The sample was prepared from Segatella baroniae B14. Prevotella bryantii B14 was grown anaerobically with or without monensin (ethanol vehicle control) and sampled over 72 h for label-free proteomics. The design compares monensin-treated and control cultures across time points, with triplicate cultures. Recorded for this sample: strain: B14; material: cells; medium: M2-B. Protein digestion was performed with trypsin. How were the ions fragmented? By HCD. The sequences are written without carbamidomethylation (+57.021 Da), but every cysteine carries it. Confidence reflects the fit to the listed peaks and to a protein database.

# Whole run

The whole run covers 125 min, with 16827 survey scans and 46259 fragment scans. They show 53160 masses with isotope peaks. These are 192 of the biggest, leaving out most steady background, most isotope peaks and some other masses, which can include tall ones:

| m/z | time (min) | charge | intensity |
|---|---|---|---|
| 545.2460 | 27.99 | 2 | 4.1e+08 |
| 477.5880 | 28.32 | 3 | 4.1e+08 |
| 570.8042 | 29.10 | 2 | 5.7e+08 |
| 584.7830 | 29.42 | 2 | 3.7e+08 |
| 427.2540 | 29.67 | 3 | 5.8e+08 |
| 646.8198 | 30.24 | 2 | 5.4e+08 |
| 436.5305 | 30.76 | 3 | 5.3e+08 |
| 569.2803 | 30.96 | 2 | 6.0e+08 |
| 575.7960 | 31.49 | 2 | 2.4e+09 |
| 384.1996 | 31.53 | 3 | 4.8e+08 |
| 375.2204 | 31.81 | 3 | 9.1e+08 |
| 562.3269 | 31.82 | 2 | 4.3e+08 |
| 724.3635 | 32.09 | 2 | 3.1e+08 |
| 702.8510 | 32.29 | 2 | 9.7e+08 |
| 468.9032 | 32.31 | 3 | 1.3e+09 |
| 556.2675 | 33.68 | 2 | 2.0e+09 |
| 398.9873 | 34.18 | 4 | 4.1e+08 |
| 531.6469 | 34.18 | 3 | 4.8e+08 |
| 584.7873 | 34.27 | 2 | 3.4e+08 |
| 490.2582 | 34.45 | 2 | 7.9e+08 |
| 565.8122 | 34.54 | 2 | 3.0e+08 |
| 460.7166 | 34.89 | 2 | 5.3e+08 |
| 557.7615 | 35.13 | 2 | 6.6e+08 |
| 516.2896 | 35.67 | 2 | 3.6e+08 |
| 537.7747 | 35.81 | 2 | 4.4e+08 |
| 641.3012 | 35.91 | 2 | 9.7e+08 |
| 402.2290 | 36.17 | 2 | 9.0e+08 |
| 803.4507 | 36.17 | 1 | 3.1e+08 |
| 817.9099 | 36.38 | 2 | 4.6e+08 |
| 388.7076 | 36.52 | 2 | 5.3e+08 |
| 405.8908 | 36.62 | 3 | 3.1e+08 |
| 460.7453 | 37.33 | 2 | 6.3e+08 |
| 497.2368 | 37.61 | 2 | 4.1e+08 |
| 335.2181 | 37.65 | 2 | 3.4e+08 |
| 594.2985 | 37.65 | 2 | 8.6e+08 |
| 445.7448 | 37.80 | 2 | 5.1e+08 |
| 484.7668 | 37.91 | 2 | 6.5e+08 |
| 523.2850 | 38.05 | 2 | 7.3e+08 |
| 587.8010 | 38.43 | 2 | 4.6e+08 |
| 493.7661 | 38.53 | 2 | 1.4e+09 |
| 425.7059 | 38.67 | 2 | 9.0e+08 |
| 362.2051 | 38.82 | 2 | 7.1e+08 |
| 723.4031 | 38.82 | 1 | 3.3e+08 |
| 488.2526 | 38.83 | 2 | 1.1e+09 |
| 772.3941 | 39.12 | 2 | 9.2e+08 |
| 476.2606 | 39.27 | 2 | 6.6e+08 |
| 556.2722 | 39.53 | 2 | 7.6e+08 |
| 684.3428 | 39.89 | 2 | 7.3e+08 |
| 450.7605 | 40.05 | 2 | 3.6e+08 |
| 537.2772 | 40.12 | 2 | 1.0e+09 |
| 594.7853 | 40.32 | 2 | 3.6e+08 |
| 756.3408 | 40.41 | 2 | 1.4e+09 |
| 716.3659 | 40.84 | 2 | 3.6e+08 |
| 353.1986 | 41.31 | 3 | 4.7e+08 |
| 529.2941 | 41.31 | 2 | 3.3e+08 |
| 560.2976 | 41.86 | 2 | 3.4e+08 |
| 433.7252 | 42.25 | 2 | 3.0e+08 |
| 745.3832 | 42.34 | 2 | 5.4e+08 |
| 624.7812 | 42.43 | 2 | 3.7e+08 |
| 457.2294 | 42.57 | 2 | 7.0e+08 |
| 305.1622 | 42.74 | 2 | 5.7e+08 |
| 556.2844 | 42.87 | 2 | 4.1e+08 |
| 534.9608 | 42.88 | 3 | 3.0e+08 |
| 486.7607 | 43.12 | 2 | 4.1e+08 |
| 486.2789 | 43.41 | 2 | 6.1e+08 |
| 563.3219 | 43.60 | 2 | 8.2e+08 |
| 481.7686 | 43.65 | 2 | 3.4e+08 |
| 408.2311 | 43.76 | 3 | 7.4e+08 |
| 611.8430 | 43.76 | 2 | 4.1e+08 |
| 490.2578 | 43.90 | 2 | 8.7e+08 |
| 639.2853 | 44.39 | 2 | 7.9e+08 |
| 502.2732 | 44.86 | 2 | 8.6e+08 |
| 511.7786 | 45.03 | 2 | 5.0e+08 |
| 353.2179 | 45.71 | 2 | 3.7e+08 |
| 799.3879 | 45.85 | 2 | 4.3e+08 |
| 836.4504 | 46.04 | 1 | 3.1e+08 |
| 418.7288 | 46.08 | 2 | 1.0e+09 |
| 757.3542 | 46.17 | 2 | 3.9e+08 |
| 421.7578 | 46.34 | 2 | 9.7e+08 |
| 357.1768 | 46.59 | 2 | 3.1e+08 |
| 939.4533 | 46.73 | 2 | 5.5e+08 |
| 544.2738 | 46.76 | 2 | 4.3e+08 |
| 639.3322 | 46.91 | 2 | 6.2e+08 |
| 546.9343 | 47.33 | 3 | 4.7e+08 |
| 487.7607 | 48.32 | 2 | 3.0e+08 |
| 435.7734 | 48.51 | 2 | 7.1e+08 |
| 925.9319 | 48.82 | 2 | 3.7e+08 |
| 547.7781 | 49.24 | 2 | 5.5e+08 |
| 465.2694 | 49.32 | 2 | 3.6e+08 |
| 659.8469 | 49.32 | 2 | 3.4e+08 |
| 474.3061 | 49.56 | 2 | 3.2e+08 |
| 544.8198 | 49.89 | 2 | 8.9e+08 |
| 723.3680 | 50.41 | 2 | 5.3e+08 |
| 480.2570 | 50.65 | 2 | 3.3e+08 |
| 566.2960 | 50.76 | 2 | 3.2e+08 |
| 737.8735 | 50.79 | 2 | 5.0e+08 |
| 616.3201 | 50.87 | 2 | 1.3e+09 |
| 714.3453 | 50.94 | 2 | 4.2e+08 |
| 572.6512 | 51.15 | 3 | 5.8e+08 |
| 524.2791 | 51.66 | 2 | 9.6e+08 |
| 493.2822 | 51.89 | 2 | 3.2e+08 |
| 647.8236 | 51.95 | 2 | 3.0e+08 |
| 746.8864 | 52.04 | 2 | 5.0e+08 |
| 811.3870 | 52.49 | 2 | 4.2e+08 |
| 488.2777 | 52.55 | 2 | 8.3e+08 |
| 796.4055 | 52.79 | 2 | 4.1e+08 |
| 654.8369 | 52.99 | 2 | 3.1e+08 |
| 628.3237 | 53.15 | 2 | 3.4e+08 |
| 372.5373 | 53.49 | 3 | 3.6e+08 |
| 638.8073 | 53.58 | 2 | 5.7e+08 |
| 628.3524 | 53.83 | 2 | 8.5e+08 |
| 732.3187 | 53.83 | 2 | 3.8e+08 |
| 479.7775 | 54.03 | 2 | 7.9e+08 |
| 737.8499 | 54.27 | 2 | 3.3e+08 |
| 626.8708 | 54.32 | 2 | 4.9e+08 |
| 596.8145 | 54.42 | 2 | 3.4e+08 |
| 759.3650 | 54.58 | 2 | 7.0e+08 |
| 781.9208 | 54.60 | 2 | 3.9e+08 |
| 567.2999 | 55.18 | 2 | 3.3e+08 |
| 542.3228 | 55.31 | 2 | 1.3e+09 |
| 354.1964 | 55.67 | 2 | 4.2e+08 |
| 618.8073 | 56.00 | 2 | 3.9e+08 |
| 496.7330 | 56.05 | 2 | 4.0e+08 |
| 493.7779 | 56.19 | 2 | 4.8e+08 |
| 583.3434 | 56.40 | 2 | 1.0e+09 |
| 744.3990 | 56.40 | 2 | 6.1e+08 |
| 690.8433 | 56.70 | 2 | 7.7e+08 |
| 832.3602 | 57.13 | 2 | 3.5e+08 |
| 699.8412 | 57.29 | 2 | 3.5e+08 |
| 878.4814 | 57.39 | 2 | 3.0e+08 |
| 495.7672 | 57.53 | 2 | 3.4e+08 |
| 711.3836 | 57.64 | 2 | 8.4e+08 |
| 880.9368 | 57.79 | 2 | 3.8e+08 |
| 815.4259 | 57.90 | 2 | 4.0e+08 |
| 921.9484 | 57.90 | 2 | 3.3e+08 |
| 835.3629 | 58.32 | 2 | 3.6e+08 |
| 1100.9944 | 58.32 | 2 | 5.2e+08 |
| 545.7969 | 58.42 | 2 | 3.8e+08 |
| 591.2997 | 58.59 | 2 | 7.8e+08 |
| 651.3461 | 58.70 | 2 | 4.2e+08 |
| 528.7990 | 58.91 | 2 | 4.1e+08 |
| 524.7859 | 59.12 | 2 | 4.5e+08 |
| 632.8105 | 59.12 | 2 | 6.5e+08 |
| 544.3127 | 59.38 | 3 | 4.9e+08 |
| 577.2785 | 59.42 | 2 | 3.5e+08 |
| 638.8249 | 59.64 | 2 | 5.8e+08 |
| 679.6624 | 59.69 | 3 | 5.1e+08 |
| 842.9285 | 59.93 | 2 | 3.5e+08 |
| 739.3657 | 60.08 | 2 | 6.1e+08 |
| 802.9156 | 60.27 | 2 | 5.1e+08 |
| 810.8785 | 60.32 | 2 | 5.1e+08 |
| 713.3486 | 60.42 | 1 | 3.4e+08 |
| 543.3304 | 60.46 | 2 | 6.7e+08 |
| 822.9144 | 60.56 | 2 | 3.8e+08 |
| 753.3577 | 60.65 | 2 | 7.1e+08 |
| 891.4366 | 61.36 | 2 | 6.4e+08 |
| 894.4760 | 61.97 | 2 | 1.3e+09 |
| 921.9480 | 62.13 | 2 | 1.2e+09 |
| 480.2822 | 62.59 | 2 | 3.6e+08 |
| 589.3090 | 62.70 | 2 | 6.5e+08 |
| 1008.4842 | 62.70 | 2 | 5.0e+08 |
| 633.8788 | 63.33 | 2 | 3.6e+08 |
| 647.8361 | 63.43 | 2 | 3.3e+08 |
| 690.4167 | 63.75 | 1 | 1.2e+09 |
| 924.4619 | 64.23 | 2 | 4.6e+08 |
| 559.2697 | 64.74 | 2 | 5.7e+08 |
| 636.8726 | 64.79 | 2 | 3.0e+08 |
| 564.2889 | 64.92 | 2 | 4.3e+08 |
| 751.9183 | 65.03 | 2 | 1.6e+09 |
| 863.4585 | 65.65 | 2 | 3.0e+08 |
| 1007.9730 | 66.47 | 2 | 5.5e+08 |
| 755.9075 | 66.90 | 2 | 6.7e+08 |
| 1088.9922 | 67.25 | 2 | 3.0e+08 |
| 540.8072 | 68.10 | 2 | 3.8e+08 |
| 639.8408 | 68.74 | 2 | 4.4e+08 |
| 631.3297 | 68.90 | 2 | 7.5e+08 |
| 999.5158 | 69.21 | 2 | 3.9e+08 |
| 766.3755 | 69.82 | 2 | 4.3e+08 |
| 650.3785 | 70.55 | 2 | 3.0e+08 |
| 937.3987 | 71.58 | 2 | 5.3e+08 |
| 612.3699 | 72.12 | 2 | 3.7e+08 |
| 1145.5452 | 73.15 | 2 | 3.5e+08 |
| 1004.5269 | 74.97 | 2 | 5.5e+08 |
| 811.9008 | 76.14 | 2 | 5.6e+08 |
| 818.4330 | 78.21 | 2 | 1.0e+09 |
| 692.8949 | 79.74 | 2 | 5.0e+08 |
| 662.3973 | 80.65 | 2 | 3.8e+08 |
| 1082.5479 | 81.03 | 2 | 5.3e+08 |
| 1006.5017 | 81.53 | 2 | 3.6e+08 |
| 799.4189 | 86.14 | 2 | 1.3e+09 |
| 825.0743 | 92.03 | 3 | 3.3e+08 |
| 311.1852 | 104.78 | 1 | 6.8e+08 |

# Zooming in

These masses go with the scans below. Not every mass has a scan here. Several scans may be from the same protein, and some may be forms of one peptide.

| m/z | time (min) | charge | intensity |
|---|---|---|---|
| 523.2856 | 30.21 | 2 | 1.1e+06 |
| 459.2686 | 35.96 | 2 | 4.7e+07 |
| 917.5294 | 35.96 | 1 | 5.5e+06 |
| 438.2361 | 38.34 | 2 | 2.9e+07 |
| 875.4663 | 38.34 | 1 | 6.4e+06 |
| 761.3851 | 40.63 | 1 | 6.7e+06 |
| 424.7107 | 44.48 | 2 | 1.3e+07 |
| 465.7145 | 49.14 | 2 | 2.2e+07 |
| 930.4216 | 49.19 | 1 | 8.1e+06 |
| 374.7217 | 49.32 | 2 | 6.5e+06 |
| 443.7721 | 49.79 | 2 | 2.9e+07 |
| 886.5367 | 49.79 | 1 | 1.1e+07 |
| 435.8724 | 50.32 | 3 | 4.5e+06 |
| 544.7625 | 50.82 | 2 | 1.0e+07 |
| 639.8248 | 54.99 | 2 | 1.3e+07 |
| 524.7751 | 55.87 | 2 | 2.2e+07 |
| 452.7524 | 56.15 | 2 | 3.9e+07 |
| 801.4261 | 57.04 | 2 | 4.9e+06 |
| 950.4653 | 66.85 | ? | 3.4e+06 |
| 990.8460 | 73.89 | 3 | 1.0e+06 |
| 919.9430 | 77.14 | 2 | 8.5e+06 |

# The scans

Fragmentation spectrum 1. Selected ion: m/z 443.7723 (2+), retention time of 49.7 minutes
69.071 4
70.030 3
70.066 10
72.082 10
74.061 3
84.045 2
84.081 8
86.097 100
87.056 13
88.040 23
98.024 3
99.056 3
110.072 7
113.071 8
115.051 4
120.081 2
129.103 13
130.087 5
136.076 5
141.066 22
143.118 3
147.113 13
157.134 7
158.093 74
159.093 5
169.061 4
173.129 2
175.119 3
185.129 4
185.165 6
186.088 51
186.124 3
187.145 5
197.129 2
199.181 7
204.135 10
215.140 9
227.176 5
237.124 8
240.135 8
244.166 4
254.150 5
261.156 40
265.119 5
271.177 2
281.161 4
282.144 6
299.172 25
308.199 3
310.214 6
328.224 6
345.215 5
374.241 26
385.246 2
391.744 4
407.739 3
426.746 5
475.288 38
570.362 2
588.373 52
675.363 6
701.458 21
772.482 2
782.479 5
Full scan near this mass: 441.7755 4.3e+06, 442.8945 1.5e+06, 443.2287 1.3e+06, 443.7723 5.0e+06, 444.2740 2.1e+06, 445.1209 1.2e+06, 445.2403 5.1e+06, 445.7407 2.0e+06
Sequence: NAIITIGGK
Probability: 0.99
Other candidates: none in contention
From: Glycosyl hydrolase, family 2 (PBR_0787, D8E0G2, Segatella baroniae)
Annotated peaks: 147.11 -> y1; 204.14 -> y2; 261.16 -> y3; 374.24 -> y4; 475.29 -> y5; 588.37 -> y6; 701.46 -> y7; 186.09 -> b2; 299.17 -> b3; 129.10 -> y1-H2O; 130.09 -> y1-NH3; 186.12 -> y2-H2O; 570.36 -> y6-H2O; 169.06 -> b2-NH3; 281.16 -> b3-H2O; 282.14 -> b3-NH3; 87.06 -> a1; 158.09 -> a2; 271.18 -> a3; 115.05 -> internal GG; 157.13 -> internal AI-CO; 185.13 -> internal AI; 187.15 -> internal IT-CO; 197.13 -> internal IT-H2O; 199.18 -> internal II-CO; 215.14 -> internal IT; 227.18 -> internal II; 310.21 -> internal IIT-H2O; 328.22 -> internal IIT; 385.25 -> internal ITIG; 74.06 -> T immonium; 84.08 -> K-NH3 immonium; 86.10 -> L/I immonium

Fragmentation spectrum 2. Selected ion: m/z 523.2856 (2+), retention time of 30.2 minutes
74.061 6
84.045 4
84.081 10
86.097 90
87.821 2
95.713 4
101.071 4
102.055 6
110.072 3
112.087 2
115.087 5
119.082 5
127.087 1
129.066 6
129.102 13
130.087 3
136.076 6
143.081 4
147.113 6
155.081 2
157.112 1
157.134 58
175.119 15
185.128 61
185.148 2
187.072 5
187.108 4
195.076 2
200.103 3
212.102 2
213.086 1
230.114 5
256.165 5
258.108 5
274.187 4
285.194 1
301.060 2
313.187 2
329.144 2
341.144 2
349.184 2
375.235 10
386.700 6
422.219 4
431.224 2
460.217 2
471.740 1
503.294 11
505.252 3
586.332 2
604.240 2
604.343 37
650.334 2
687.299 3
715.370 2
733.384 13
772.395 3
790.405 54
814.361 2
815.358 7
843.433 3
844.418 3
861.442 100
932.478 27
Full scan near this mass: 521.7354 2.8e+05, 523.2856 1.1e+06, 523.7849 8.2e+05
Sequence: LAAGETQTVR
Probability: 0.99
Other candidates: none in contention
From: Glycosyl hydrolase, family 2 (PBR_0787, D8E0G2, Segatella baroniae)
Annotated peaks: 175.12 -> y1; 274.19 -> y2; 375.24 -> y3; 503.29 -> y4; 604.34 -> y5; 733.38 -> y6; 790.41 -> y7; 861.44 -> y8; 431.22 -> y8++; 932.48 -> y9; 185.13 -> b2; 256.17 -> b3; 313.19 -> b4; 586.33 -> y5-H2O; 715.37 -> y6-H2O; 386.70 -> y7-H2O++; 843.43 -> y8-H2O; 844.42 -> y8-NH3; 422.22 -> y8-H2O++; 157.13 -> a2; 285.19 -> a4; 115.09 -> internal AA-CO; 129.07 -> internal AG; 143.08 -> internal AA; 187.07 -> internal GE; 200.10 -> internal AAG; 212.10 -> internal TQ-H2O; 230.11 -> internal TQ; 258.11 -> internal AGE; 329.14 -> internal AAGE; 74.06 -> T immonium; 84.05 -> E-H2O immonium; 86.10 -> L/I immonium; 101.07 -> Q immonium; 102.06 -> E immonium; 112.09 -> R-NH3 immonium

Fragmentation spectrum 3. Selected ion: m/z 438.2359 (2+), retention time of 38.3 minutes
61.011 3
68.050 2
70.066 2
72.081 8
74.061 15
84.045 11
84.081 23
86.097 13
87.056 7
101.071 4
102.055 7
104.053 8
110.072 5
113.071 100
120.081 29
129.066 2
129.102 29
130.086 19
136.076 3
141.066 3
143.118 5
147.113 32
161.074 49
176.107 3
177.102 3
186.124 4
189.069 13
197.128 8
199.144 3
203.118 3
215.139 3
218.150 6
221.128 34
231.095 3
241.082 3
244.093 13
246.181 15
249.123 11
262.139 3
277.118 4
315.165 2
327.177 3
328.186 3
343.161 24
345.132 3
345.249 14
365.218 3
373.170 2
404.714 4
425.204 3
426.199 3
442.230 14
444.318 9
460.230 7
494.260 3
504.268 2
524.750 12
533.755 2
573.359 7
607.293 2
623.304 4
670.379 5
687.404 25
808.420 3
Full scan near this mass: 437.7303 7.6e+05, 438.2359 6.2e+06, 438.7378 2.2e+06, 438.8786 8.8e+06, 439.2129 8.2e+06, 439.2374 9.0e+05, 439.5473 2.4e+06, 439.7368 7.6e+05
Sequence: GMNEVVVK
Probability: 0.99
Other candidates: none in contention
From: Glycosyl hydrolase, family 2 (PBR_0787, D8E0G2, Segatella baroniae)
Annotated peaks: 147.11 -> y1; 246.18 -> y2; 345.25 -> y3; 444.32 -> y4; 573.36 -> y5; 687.40 -> y6; 189.07 -> b2; 129.10 -> y1-H2O; 130.09 -> y1-NH3; 670.38 -> y6-NH3; 161.07 -> a2; 328.19 -> internal EVV; 343.16 -> internal NEV; 442.23 -> internal NEVV; 72.08 -> V immonium; 84.05 -> E-H2O immonium; 84.08 -> K-NH3 immonium; 87.06 -> N immonium; 102.06 -> E immonium; 104.05 -> M immonium

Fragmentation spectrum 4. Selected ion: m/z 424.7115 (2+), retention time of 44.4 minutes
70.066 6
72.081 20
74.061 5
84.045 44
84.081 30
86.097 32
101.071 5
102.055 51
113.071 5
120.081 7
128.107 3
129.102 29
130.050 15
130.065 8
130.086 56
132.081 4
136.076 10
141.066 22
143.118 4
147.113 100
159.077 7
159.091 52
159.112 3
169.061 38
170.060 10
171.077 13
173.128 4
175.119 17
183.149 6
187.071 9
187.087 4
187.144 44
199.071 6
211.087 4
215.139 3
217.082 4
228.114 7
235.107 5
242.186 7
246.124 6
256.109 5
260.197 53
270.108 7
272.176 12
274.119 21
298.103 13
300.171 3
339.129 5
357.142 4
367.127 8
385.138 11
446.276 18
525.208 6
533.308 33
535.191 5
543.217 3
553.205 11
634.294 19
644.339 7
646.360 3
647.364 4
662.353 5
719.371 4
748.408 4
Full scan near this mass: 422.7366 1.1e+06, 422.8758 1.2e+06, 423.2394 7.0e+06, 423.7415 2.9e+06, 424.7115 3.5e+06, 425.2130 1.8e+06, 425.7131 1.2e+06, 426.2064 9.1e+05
Sequence: EGESWIK
Probability: 0.99
Other candidates: none in contention
From: Glycosyl hydrolase, family 2 (PBR_0787, D8E0G2, Segatella baroniae)
Annotated peaks: 147.11 -> y1; 260.20 -> y2; 446.28 -> y3; 533.31 -> y4; 662.35 -> y5; 719.37 -> y6; 187.07 -> b2; 129.10 -> y1-H2O; 130.09 -> y1-NH3; 242.19 -> y2-H2O; 644.34 -> y5-H2O; 169.06 -> b2-H2O; 298.10 -> b3-H2O; 385.14 -> b4-H2O; 102.06 -> a1; 159.08 -> a2; 199.07 -> internal ES-H2O; 217.08 -> internal ES; 246.12 -> internal SW-CO; 256.11 -> internal SW-H2O; 272.18 -> internal WI-CO; 274.12 -> internal SW; 300.17 -> internal WI; 84.05 -> E-H2O immonium; 84.08 -> K-NH3 immonium; 86.10 -> L/I immonium; 159.09 -> W immonium

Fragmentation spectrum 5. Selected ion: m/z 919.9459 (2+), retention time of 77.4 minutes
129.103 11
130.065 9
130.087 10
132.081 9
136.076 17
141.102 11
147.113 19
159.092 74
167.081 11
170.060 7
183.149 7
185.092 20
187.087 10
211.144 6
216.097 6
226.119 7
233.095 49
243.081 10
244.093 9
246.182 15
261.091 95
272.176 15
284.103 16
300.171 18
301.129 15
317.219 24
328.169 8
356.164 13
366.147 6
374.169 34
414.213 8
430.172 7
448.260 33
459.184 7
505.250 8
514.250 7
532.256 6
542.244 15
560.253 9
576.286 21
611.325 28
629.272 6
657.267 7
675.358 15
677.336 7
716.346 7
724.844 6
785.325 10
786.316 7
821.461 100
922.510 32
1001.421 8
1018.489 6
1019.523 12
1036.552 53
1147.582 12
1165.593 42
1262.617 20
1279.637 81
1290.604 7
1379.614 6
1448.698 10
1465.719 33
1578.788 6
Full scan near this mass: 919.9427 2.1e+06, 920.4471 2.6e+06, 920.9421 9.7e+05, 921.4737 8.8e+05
Sequence: EMLWNENTPLYMAVK
Probability: 0.99
Other candidates: none in contention
From: Glycosyl hydrolase, family 2 (PBR_0787, D8E0G2, Segatella baroniae)
Annotated peaks: 147.11 -> y1; 246.18 -> y2; 317.22 -> y3; 448.26 -> y4; 611.33 -> y5; 821.46 -> y7; 922.51 -> y8; 1036.55 -> y9; 1165.59 -> y10; 1279.64 -> y11; 1465.72 -> y12; 1578.79 -> y13; 261.09 -> b2; 560.25 -> b4; 129.10 -> y1-H2O; 130.09 -> y1-NH3; 1019.52 -> y9-NH3; 1147.58 -> y10-H2O; 1262.62 -> y11-NH3; 1448.70 -> y12-NH3; 724.84 -> y12-NH3++; 243.08 -> b2-H2O; 356.16 -> b3-H2O; 542.24 -> b4-H2O; 657.27 -> b5-NH3; 785.33 -> b6-H2O; 786.32 -> b6-NH3; 233.10 -> a2; 532.26 -> a4; 183.15 -> internal PL-CO; 211.14 -> internal PL; 216.10 -> internal NT; 244.09 -> internal NE; 272.18 -> internal LW-CO; 300.17 -> internal LW; 301.13 -> internal WN; 366.15 -> internal YMA; 414.21 -> internal LWN; 430.17 -> internal WNE; 459.18 -> internal NENT; 505.25 -> internal PLYM; 576.29 -> internal PLYMA; 675.36 -> internal PLYMAV; 136.08 -> Y immonium; 159.09 -> W immonium

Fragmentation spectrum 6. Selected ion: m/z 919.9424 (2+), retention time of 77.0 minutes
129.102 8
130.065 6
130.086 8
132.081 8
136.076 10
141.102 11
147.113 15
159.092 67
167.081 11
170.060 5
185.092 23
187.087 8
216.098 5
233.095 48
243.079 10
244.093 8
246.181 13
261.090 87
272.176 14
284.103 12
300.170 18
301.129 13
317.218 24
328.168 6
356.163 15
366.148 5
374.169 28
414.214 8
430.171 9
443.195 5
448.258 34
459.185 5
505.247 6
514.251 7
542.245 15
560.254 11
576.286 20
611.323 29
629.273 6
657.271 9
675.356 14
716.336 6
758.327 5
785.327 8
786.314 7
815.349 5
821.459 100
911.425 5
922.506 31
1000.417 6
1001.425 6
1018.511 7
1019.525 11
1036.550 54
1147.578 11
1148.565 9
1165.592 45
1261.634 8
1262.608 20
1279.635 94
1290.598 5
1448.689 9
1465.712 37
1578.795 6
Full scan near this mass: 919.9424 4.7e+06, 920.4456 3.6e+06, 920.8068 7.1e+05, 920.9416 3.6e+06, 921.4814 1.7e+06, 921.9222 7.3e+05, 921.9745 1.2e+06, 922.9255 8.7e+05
Same precursor as scan 5 and at about the same time. Recurring here: that scan's y5, y7, y8, y9, y10, y11, y12 and y13.
Sequence: EMLWNENTPLYMAVK
Probability: 0.99
Other candidates: none in contention
From: Glycosyl hydrolase, family 2 (PBR_0787, D8E0G2, Segatella baroniae)
Annotated peaks: 147.11 -> y1; 246.18 -> y2; 317.22 -> y3; 448.26 -> y4; 611.32 -> y5; 821.46 -> y7; 922.51 -> y8; 1036.55 -> y9; 1165.59 -> y10; 1279.64 -> y11; 1465.71 -> y12; 1578.80 -> y13; 261.09 -> b2; 560.25 -> b4; 129.10 -> y1-H2O; 130.09 -> y1-NH3; 1019.53 -> y9-NH3; 1147.58 -> y10-H2O; 1148.57 -> y10-NH3; 1261.63 -> y11-H2O; 1262.61 -> y11-NH3; 1448.69 -> y12-NH3; 243.08 -> b2-H2O; 356.16 -> b3-H2O; 542.25 -> b4-H2O; 657.27 -> b5-NH3; 785.33 -> b6-H2O; 786.31 -> b6-NH3; 1000.42 -> b8-H2O; 233.10 -> a2; 911.43 -> precursor-NH3++; 216.10 -> internal NT; 244.09 -> internal NE; 272.18 -> internal LW-CO; 300.17 -> internal LW; 301.13 -> internal WN; 366.15 -> internal YMA; 414.21 -> internal LWN; 430.17 -> internal WNE; 459.19 -> internal NENT; 505.25 -> internal PLYM; 576.29 -> internal PLYMA; 675.36 -> internal PLYMAV; 136.08 -> Y immonium; 159.09 -> W immonium; 1001.43 -> b8-H2O isotope

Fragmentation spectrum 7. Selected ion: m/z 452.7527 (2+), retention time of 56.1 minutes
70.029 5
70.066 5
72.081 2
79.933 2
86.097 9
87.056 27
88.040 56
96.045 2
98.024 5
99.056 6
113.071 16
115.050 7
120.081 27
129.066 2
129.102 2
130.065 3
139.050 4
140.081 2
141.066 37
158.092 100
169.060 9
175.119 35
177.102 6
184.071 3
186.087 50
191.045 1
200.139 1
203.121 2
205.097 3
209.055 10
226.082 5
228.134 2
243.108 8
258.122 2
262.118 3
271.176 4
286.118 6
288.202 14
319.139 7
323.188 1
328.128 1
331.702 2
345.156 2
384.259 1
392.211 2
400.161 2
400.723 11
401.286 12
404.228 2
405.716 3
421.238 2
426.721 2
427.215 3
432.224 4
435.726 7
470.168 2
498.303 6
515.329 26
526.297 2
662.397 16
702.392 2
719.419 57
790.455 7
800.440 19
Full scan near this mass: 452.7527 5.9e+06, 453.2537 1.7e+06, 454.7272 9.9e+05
Sequence: NAGFNLIR
Probability: 0.99
Other candidates: none in contention
From: Glycosyl hydrolase, family 2 (PBR_0787, D8E0G2, Segatella baroniae)
Annotated peaks: 175.12 -> y1; 288.20 -> y2; 401.29 -> y3; 515.33 -> y4; 662.40 -> y5; 331.70 -> y5++; 719.42 -> y6; 790.46 -> y7; 186.09 -> b2; 243.11 -> b3; 271.18 -> y2-NH3; 384.26 -> y3-NH3; 498.30 -> y4-NH3; 323.19 -> y5-NH3++; 702.39 -> y6-NH3; 169.06 -> b2-NH3; 226.08 -> b3-NH3; 87.06 -> a1; 158.09 -> a2; 129.07 -> internal AG; 177.10 -> internal GF-CO; 200.14 -> internal NL-CO; 205.10 -> internal GF; 228.13 -> internal NL; 262.12 -> internal FN; 319.14 -> internal GFN; 432.22 -> internal GFNL; 86.10 -> L/I immonium; 120.08 -> F immonium

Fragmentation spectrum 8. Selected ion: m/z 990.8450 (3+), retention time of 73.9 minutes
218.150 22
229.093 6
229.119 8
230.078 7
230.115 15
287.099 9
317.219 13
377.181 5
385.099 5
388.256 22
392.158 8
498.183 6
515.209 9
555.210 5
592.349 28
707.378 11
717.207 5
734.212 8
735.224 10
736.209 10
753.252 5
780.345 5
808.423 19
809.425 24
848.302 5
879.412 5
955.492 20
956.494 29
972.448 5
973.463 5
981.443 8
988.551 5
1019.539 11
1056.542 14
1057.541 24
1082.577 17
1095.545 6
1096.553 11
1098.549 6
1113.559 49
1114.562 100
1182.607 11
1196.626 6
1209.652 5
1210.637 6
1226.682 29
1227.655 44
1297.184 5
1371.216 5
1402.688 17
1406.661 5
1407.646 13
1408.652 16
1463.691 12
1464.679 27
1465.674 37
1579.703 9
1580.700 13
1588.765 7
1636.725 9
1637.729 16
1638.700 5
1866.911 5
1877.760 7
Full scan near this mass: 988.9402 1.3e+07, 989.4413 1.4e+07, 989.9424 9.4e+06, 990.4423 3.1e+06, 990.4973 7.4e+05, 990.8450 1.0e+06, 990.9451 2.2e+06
Sequence: TQFTVNNPSLWSTEHPTLNNLSVQLK picked at isotope +2
Probability: 0.45
Other candidates: none in contention
From: Glycosyl hydrolase, family 2 (PBR_0787, D8E0G2, Segatella baroniae), if the peptide is right
Annotated peaks: 388.26 -> y3; 1082.58 -> y19++; 1196.63 -> y21++; 956.49 -> y25+++; 230.12 -> b2; 377.18 -> b3; 972.45 -> b9-NH3; 1402.69 -> b25-H2O++

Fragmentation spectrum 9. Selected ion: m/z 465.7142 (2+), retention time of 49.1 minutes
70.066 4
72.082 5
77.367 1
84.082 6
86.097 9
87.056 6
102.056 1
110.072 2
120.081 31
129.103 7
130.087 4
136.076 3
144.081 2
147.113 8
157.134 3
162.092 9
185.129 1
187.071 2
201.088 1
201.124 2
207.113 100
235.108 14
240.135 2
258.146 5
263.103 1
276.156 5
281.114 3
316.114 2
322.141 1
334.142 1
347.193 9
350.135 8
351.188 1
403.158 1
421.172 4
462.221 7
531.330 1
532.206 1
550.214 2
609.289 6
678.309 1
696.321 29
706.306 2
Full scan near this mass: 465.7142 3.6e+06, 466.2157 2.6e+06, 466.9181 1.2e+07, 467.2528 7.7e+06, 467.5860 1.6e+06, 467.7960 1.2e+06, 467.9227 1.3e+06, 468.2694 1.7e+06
Sequence: SFSFDAEK
Probability: 0.99
Other candidates: none in contention
From: Glycosyl hydrolase, family 2 (PBR_0787, D8E0G2, Segatella baroniae)
Annotated peaks: 147.11 -> y1; 276.16 -> y2; 347.19 -> y3; 462.22 -> y4; 609.29 -> y5; 696.32 -> y6; 235.11 -> b2; 322.14 -> b3; 129.10 -> y1-H2O; 130.09 -> y1-NH3; 258.15 -> y2-H2O; 678.31 -> y6-H2O; 207.11 -> a2; 187.07 -> internal DA; 201.09 -> internal AE; 263.10 -> internal FD; 316.11 -> internal DAE; 334.14 -> internal FDA; 350.14 -> internal SFD; 421.17 -> internal SFDA; 84.08 -> K-NH3 immonium; 102.06 -> E immonium; 120.08 -> F immonium

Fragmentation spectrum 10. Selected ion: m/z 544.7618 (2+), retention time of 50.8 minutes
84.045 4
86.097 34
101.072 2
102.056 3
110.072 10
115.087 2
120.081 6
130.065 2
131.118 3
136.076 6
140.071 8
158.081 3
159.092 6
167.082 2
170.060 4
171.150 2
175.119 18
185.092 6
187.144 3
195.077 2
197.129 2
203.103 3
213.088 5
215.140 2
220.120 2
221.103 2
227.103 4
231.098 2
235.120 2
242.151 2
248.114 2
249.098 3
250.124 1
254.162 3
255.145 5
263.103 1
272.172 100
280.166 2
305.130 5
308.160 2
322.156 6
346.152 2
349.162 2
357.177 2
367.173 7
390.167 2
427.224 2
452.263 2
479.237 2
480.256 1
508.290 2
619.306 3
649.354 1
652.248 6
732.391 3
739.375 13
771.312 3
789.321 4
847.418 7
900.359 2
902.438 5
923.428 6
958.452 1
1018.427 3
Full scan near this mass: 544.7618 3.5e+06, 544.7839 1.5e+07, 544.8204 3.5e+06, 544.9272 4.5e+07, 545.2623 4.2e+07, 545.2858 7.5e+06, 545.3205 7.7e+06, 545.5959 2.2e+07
Sequence: WYSGSGIYR
Probability: 0.99
Other candidates: none in contention
From: Glycosyl hydrolase, family 2 (PBR_0787, D8E0G2, Segatella baroniae)
Annotated peaks: 175.12 -> y1; 508.29 -> y4; 739.38 -> y7; 902.44 -> y8; 322.16 -> a2; 86.10 -> L/I immonium; 136.08 -> Y immonium; 159.09 -> W immonium
Probably mixed in: LQDLSELDR [z=2] - 242.15 -> b2; 357.18 -> b3; 619.31 -> y5; 732.39 -> y6; 847.42 -> y7

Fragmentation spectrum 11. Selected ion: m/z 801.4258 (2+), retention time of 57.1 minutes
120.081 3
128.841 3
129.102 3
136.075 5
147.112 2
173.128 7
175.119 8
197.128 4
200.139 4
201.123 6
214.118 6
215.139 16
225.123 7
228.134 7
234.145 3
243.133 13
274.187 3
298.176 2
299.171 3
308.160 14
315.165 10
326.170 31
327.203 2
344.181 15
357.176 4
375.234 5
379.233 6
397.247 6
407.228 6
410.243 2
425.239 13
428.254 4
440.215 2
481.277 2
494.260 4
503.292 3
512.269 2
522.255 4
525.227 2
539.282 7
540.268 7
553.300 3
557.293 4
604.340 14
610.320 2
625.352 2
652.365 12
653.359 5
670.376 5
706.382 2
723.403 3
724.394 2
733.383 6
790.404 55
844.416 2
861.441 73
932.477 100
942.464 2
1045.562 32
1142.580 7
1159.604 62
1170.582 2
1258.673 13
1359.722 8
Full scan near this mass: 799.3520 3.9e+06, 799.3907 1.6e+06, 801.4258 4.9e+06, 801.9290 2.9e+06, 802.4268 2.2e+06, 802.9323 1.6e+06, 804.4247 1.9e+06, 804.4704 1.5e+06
Relative to scan 2, the neutral mass is about 556.28 Da heavier. The peaks in common include scan 2's y2, y3, y4, y5, y6, y7, y8 and y9.
Sequence: ELTVNLAAGETQTVR
Probability: 0.99
Other candidates: none in contention
From: Glycosyl hydrolase, family 2 (PBR_0787, D8E0G2, Segatella baroniae)
Annotated peaks: 175.12 -> y1; 274.19 -> y2; 375.23 -> y3; 503.29 -> y4; 604.34 -> y5; 733.38 -> y6; 790.40 -> y7; 861.44 -> y8; 932.48 -> y9; 1045.56 -> y10; 1159.60 -> y11; 1258.67 -> y12; 1359.72 -> y13; 243.13 -> b2; 344.18 -> b3; 557.29 -> b5; 670.38 -> b6; 844.42 -> y8-NH3; 1142.58 -> y11-NH3; 225.12 -> b2-H2O; 326.17 -> b3-H2O; 425.24 -> b4-H2O; 539.28 -> b5-H2O; 540.27 -> b5-NH3; 652.37 -> b6-H2O; 723.40 -> b7-H2O; 215.14 -> a2; 173.13 -> internal TV-CO; 200.14 -> internal NL-CO; 201.12 -> internal TV; 214.12 -> internal VN; 228.13 -> internal NL; 299.17 -> internal NLA; 315.17 -> internal TVN; 327.20 -> internal VNL

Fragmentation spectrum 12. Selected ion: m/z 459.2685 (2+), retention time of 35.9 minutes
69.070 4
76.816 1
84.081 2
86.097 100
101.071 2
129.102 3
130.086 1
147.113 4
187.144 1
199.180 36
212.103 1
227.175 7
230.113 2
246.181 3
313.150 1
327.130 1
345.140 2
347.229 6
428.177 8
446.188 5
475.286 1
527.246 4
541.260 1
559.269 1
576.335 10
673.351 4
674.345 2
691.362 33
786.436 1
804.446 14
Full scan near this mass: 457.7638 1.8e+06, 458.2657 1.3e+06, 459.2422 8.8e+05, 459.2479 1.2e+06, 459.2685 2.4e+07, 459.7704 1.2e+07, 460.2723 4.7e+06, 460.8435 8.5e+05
Sequence: ILDTQTVK
Probability: 0.99
Other candidates: none in contention
From: Glycosyl hydrolase, family 2 (PBR_0787, D8E0G2, Segatella baroniae)
Annotated peaks: 147.11 -> y1; 246.18 -> y2; 347.23 -> y3; 475.29 -> y4; 576.34 -> y5; 691.36 -> y6; 804.45 -> y7; 227.18 -> b2; 129.10 -> y1-H2O; 130.09 -> y1-NH3; 673.35 -> y6-H2O; 786.44 -> y7-H2O; 199.18 -> a2; 212.10 -> internal TQ-H2O; 230.11 -> internal TQ; 327.13 -> internal DTQ-H2O; 345.14 -> internal DTQ; 446.19 -> internal DTQT; 84.08 -> K-NH3 immonium; 86.10 -> L/I immonium; 101.07 -> Q immonium

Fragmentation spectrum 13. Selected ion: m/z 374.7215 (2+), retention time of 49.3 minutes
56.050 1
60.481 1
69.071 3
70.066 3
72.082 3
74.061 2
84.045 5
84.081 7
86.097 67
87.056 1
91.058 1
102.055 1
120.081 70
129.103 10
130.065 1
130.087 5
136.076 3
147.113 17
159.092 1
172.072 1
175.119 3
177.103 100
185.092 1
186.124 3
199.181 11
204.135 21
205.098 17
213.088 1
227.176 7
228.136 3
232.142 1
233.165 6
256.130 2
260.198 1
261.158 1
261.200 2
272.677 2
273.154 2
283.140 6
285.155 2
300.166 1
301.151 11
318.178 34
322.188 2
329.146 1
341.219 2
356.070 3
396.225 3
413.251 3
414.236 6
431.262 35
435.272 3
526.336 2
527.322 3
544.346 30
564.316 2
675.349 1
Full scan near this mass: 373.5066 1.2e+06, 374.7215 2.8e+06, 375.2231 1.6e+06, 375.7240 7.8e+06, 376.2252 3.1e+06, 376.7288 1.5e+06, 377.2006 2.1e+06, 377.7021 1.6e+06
Sequence: GFILNGK
Probability: 0.99
Other candidates: none in contention
From: Glycosyl hydrolase, family 2 (PBR_0787, D8E0G2, Segatella baroniae)
Annotated peaks: 147.11 -> y1; 204.14 -> y2; 544.35 -> y5; 272.68 -> y5++; 205.10 -> b2; 318.18 -> b3; 431.26 -> b4; 129.10 -> y1-H2O; 130.09 -> y1-NH3; 186.12 -> y2-H2O; 300.17 -> y3-H2O; 301.15 -> y3-NH3; 414.24 -> y4-NH3; 527.32 -> y5-NH3; 413.25 -> b4-H2O; 177.10 -> a2; 172.07 -> internal NG; 199.18 -> internal IL-CO; 227.18 -> internal IL; 228.14 -> internal LN; 233.17 -> internal FI-CO; 261.16 -> internal FI; 285.16 -> internal LNG; 341.22 -> internal ILN; 84.08 -> K-NH3 immonium; 86.10 -> L/I immonium; 87.06 -> N immonium; 120.08 -> F immonium

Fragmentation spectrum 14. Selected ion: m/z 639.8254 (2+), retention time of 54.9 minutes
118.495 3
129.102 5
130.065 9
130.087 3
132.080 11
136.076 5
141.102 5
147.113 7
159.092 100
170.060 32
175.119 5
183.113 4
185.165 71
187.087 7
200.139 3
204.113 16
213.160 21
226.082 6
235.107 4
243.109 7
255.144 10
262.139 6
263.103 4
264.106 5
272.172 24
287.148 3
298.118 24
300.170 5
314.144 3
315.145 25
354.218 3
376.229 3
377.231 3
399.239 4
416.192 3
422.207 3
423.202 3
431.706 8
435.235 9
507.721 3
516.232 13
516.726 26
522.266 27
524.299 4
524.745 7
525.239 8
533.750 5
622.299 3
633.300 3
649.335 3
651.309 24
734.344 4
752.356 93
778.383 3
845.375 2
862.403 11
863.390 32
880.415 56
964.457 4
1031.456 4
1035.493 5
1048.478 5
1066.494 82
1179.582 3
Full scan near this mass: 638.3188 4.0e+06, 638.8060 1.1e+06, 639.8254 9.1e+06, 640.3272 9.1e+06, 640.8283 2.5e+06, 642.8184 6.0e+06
Sequence: VIWQTESYPR
Probability: 0.99
Other candidates: none in contention
From: Glycosyl hydrolase, family 2 (PBR_0787, D8E0G2, Segatella baroniae)
Annotated peaks: 175.12 -> y1; 272.17 -> y2; 435.24 -> y3; 522.27 -> y4; 651.31 -> y5; 752.36 -> y6; 880.42 -> y7; 1066.49 -> y8; 533.75 -> y8++; 1179.58 -> y9; 213.16 -> b2; 399.24 -> b3; 255.14 -> y2-NH3; 633.30 -> y5-H2O; 734.34 -> y6-H2O; 862.40 -> y7-H2O; 863.39 -> y7-NH3; 431.71 -> y7-H2O++; 1048.48 -> y8-H2O; 524.75 -> y8-H2O++; 525.24 -> y8-NH3++; 185.17 -> a2; 287.15 -> internal WQ-CO; 300.17 -> internal IW; 315.15 -> internal WQ; 416.19 -> internal WQT; 136.08 -> Y immonium; 159.09 -> W immonium

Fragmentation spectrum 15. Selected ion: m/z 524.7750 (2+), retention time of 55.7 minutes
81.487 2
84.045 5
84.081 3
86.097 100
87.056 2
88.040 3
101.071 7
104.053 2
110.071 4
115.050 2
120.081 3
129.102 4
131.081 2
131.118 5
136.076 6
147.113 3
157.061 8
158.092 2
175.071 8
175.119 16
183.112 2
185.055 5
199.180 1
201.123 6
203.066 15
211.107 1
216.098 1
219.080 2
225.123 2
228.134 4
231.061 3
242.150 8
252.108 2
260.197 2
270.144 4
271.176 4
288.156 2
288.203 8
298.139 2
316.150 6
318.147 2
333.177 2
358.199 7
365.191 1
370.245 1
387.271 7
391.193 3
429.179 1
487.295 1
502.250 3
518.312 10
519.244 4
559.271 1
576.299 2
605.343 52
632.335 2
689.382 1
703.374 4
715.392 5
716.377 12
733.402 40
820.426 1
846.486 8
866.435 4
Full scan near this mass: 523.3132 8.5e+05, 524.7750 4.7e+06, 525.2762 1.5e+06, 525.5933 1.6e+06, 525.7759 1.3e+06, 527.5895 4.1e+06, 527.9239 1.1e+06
Sequence: SDIQSMVLR
Probability: 0.99
Other candidates: none in contention
From: Glycosyl hydrolase, family 2 (PBR_0787, D8E0G2, Segatella baroniae)
Annotated peaks: 175.12 -> y1; 288.20 -> y2; 387.27 -> y3; 518.31 -> y4; 605.34 -> y5; 733.40 -> y6; 846.49 -> y7; 203.07 -> b2; 316.15 -> b3; 158.09 -> y1-NH3; 271.18 -> y2-NH3; 370.25 -> y3-NH3; 715.39 -> y6-H2O; 716.38 -> y6-NH3; 358.20 -> y6-H2O++; 185.06 -> b2-H2O; 298.14 -> b3-H2O; 175.07 -> a2; 288.16 -> a3; 216.10 -> internal QS; 219.08 -> internal SM; 242.15 -> internal IQ; 318.15 -> internal SMV; 84.05 -> Q-NH3 immonium; 86.10 -> L/I immonium; 88.04 -> D immonium; 101.07 -> Q immonium; 104.05 -> M immonium

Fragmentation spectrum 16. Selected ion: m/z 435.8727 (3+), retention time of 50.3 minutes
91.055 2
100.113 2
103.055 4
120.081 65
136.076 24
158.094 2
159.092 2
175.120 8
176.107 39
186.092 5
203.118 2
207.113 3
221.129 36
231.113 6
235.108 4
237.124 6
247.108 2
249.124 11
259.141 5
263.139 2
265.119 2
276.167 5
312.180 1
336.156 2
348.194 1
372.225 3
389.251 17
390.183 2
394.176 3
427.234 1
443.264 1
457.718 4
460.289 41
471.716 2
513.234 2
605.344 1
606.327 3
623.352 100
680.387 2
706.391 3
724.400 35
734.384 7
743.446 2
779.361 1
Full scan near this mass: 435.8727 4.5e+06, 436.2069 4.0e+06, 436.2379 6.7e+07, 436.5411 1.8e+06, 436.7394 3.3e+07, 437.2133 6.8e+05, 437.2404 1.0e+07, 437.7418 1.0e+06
Sequence: VGQHHYGYTPF
Probability: 0.25
Other candidates: none in contention
From: Glycosyl hydrolase, family 2 (PBR_0787, D8E0G2, Segatella baroniae), if the peptide is right
Annotated peaks: 263.14 -> y2; 779.36 -> b7; 390.18 -> b7++; 471.72 -> b8++; 513.23 -> b9-H2O++; 120.08 -> F immonium; 136.08 -> Y immonium

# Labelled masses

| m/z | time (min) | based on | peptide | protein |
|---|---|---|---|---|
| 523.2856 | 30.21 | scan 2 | LAAGETQTVR | Glycosyl hydrolase, family 2 (D8E0G2) |
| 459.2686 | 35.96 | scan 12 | ILDTQTVK | Glycosyl hydrolase, family 2 (D8E0G2) |
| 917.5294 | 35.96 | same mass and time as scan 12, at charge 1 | ILDTQTVK | Glycosyl hydrolase, family 2 (D8E0G2) |
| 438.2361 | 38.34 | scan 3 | GMNEVVVK | Glycosyl hydrolase, family 2 (D8E0G2) |
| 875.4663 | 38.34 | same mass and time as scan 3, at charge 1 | GMNEVVVK | Glycosyl hydrolase, family 2 (D8E0G2) |
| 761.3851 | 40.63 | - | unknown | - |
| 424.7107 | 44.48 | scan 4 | EGESWIK | Glycosyl hydrolase, family 2 (D8E0G2) |
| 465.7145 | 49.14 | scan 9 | SFSFDAEK | Glycosyl hydrolase, family 2 (D8E0G2) |
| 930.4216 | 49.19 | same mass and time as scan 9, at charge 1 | SFSFDAEK | Glycosyl hydrolase, family 2 (D8E0G2) |
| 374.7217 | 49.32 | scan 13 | GFILNGK | Glycosyl hydrolase, family 2 (D8E0G2) |
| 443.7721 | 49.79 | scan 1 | NAIITIGGK | Glycosyl hydrolase, family 2 (D8E0G2) |
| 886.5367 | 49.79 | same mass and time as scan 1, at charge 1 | NAIITIGGK | Glycosyl hydrolase, family 2 (D8E0G2) |
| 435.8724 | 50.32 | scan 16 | VGQHHYGYTPF (only a guess) | Glycosyl hydrolase, family 2 (D8E0G2), if the peptide is right |
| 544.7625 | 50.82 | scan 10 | WYSGSGIYR | Glycosyl hydrolase, family 2 (D8E0G2) |
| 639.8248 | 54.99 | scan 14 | VIWQTESYPR | Glycosyl hydrolase, family 2 (D8E0G2) |
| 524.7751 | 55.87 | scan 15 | SDIQSMVLR | Glycosyl hydrolase, family 2 (D8E0G2) |
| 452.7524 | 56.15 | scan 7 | NAGFNLIR | Glycosyl hydrolase, family 2 (D8E0G2) |
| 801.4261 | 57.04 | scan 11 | ELTVNLAAGETQTVR | Glycosyl hydrolase, family 2 (D8E0G2) |
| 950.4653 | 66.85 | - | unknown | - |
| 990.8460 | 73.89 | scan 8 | TQFTVNNPSLWSTEHPTLNNLSVQLK picked at isotope +2 (only a guess) | Glycosyl hydrolase, family 2 (D8E0G2), if the peptide is right |
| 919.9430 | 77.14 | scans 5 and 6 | EMLWNENTPLYMAVK | Glycosyl hydrolase, family 2 (D8E0G2) |

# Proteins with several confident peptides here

- Scans 1, 2, 3, 4, 5, 6, 7, 9, 10, 11, 12, 13, 14 and 15: 13 peptides of Glycosyl hydrolase, family 2 (PBR_0787, D8E0G2, Segatella baroniae). These scans cover residues 131-138, 149-157, 203-226, 257-264, 269-283, 317-324, 372-380, 468-477, 519-525 and 553-567 of its 769 residues. Scans 8 and 16 may belong here too.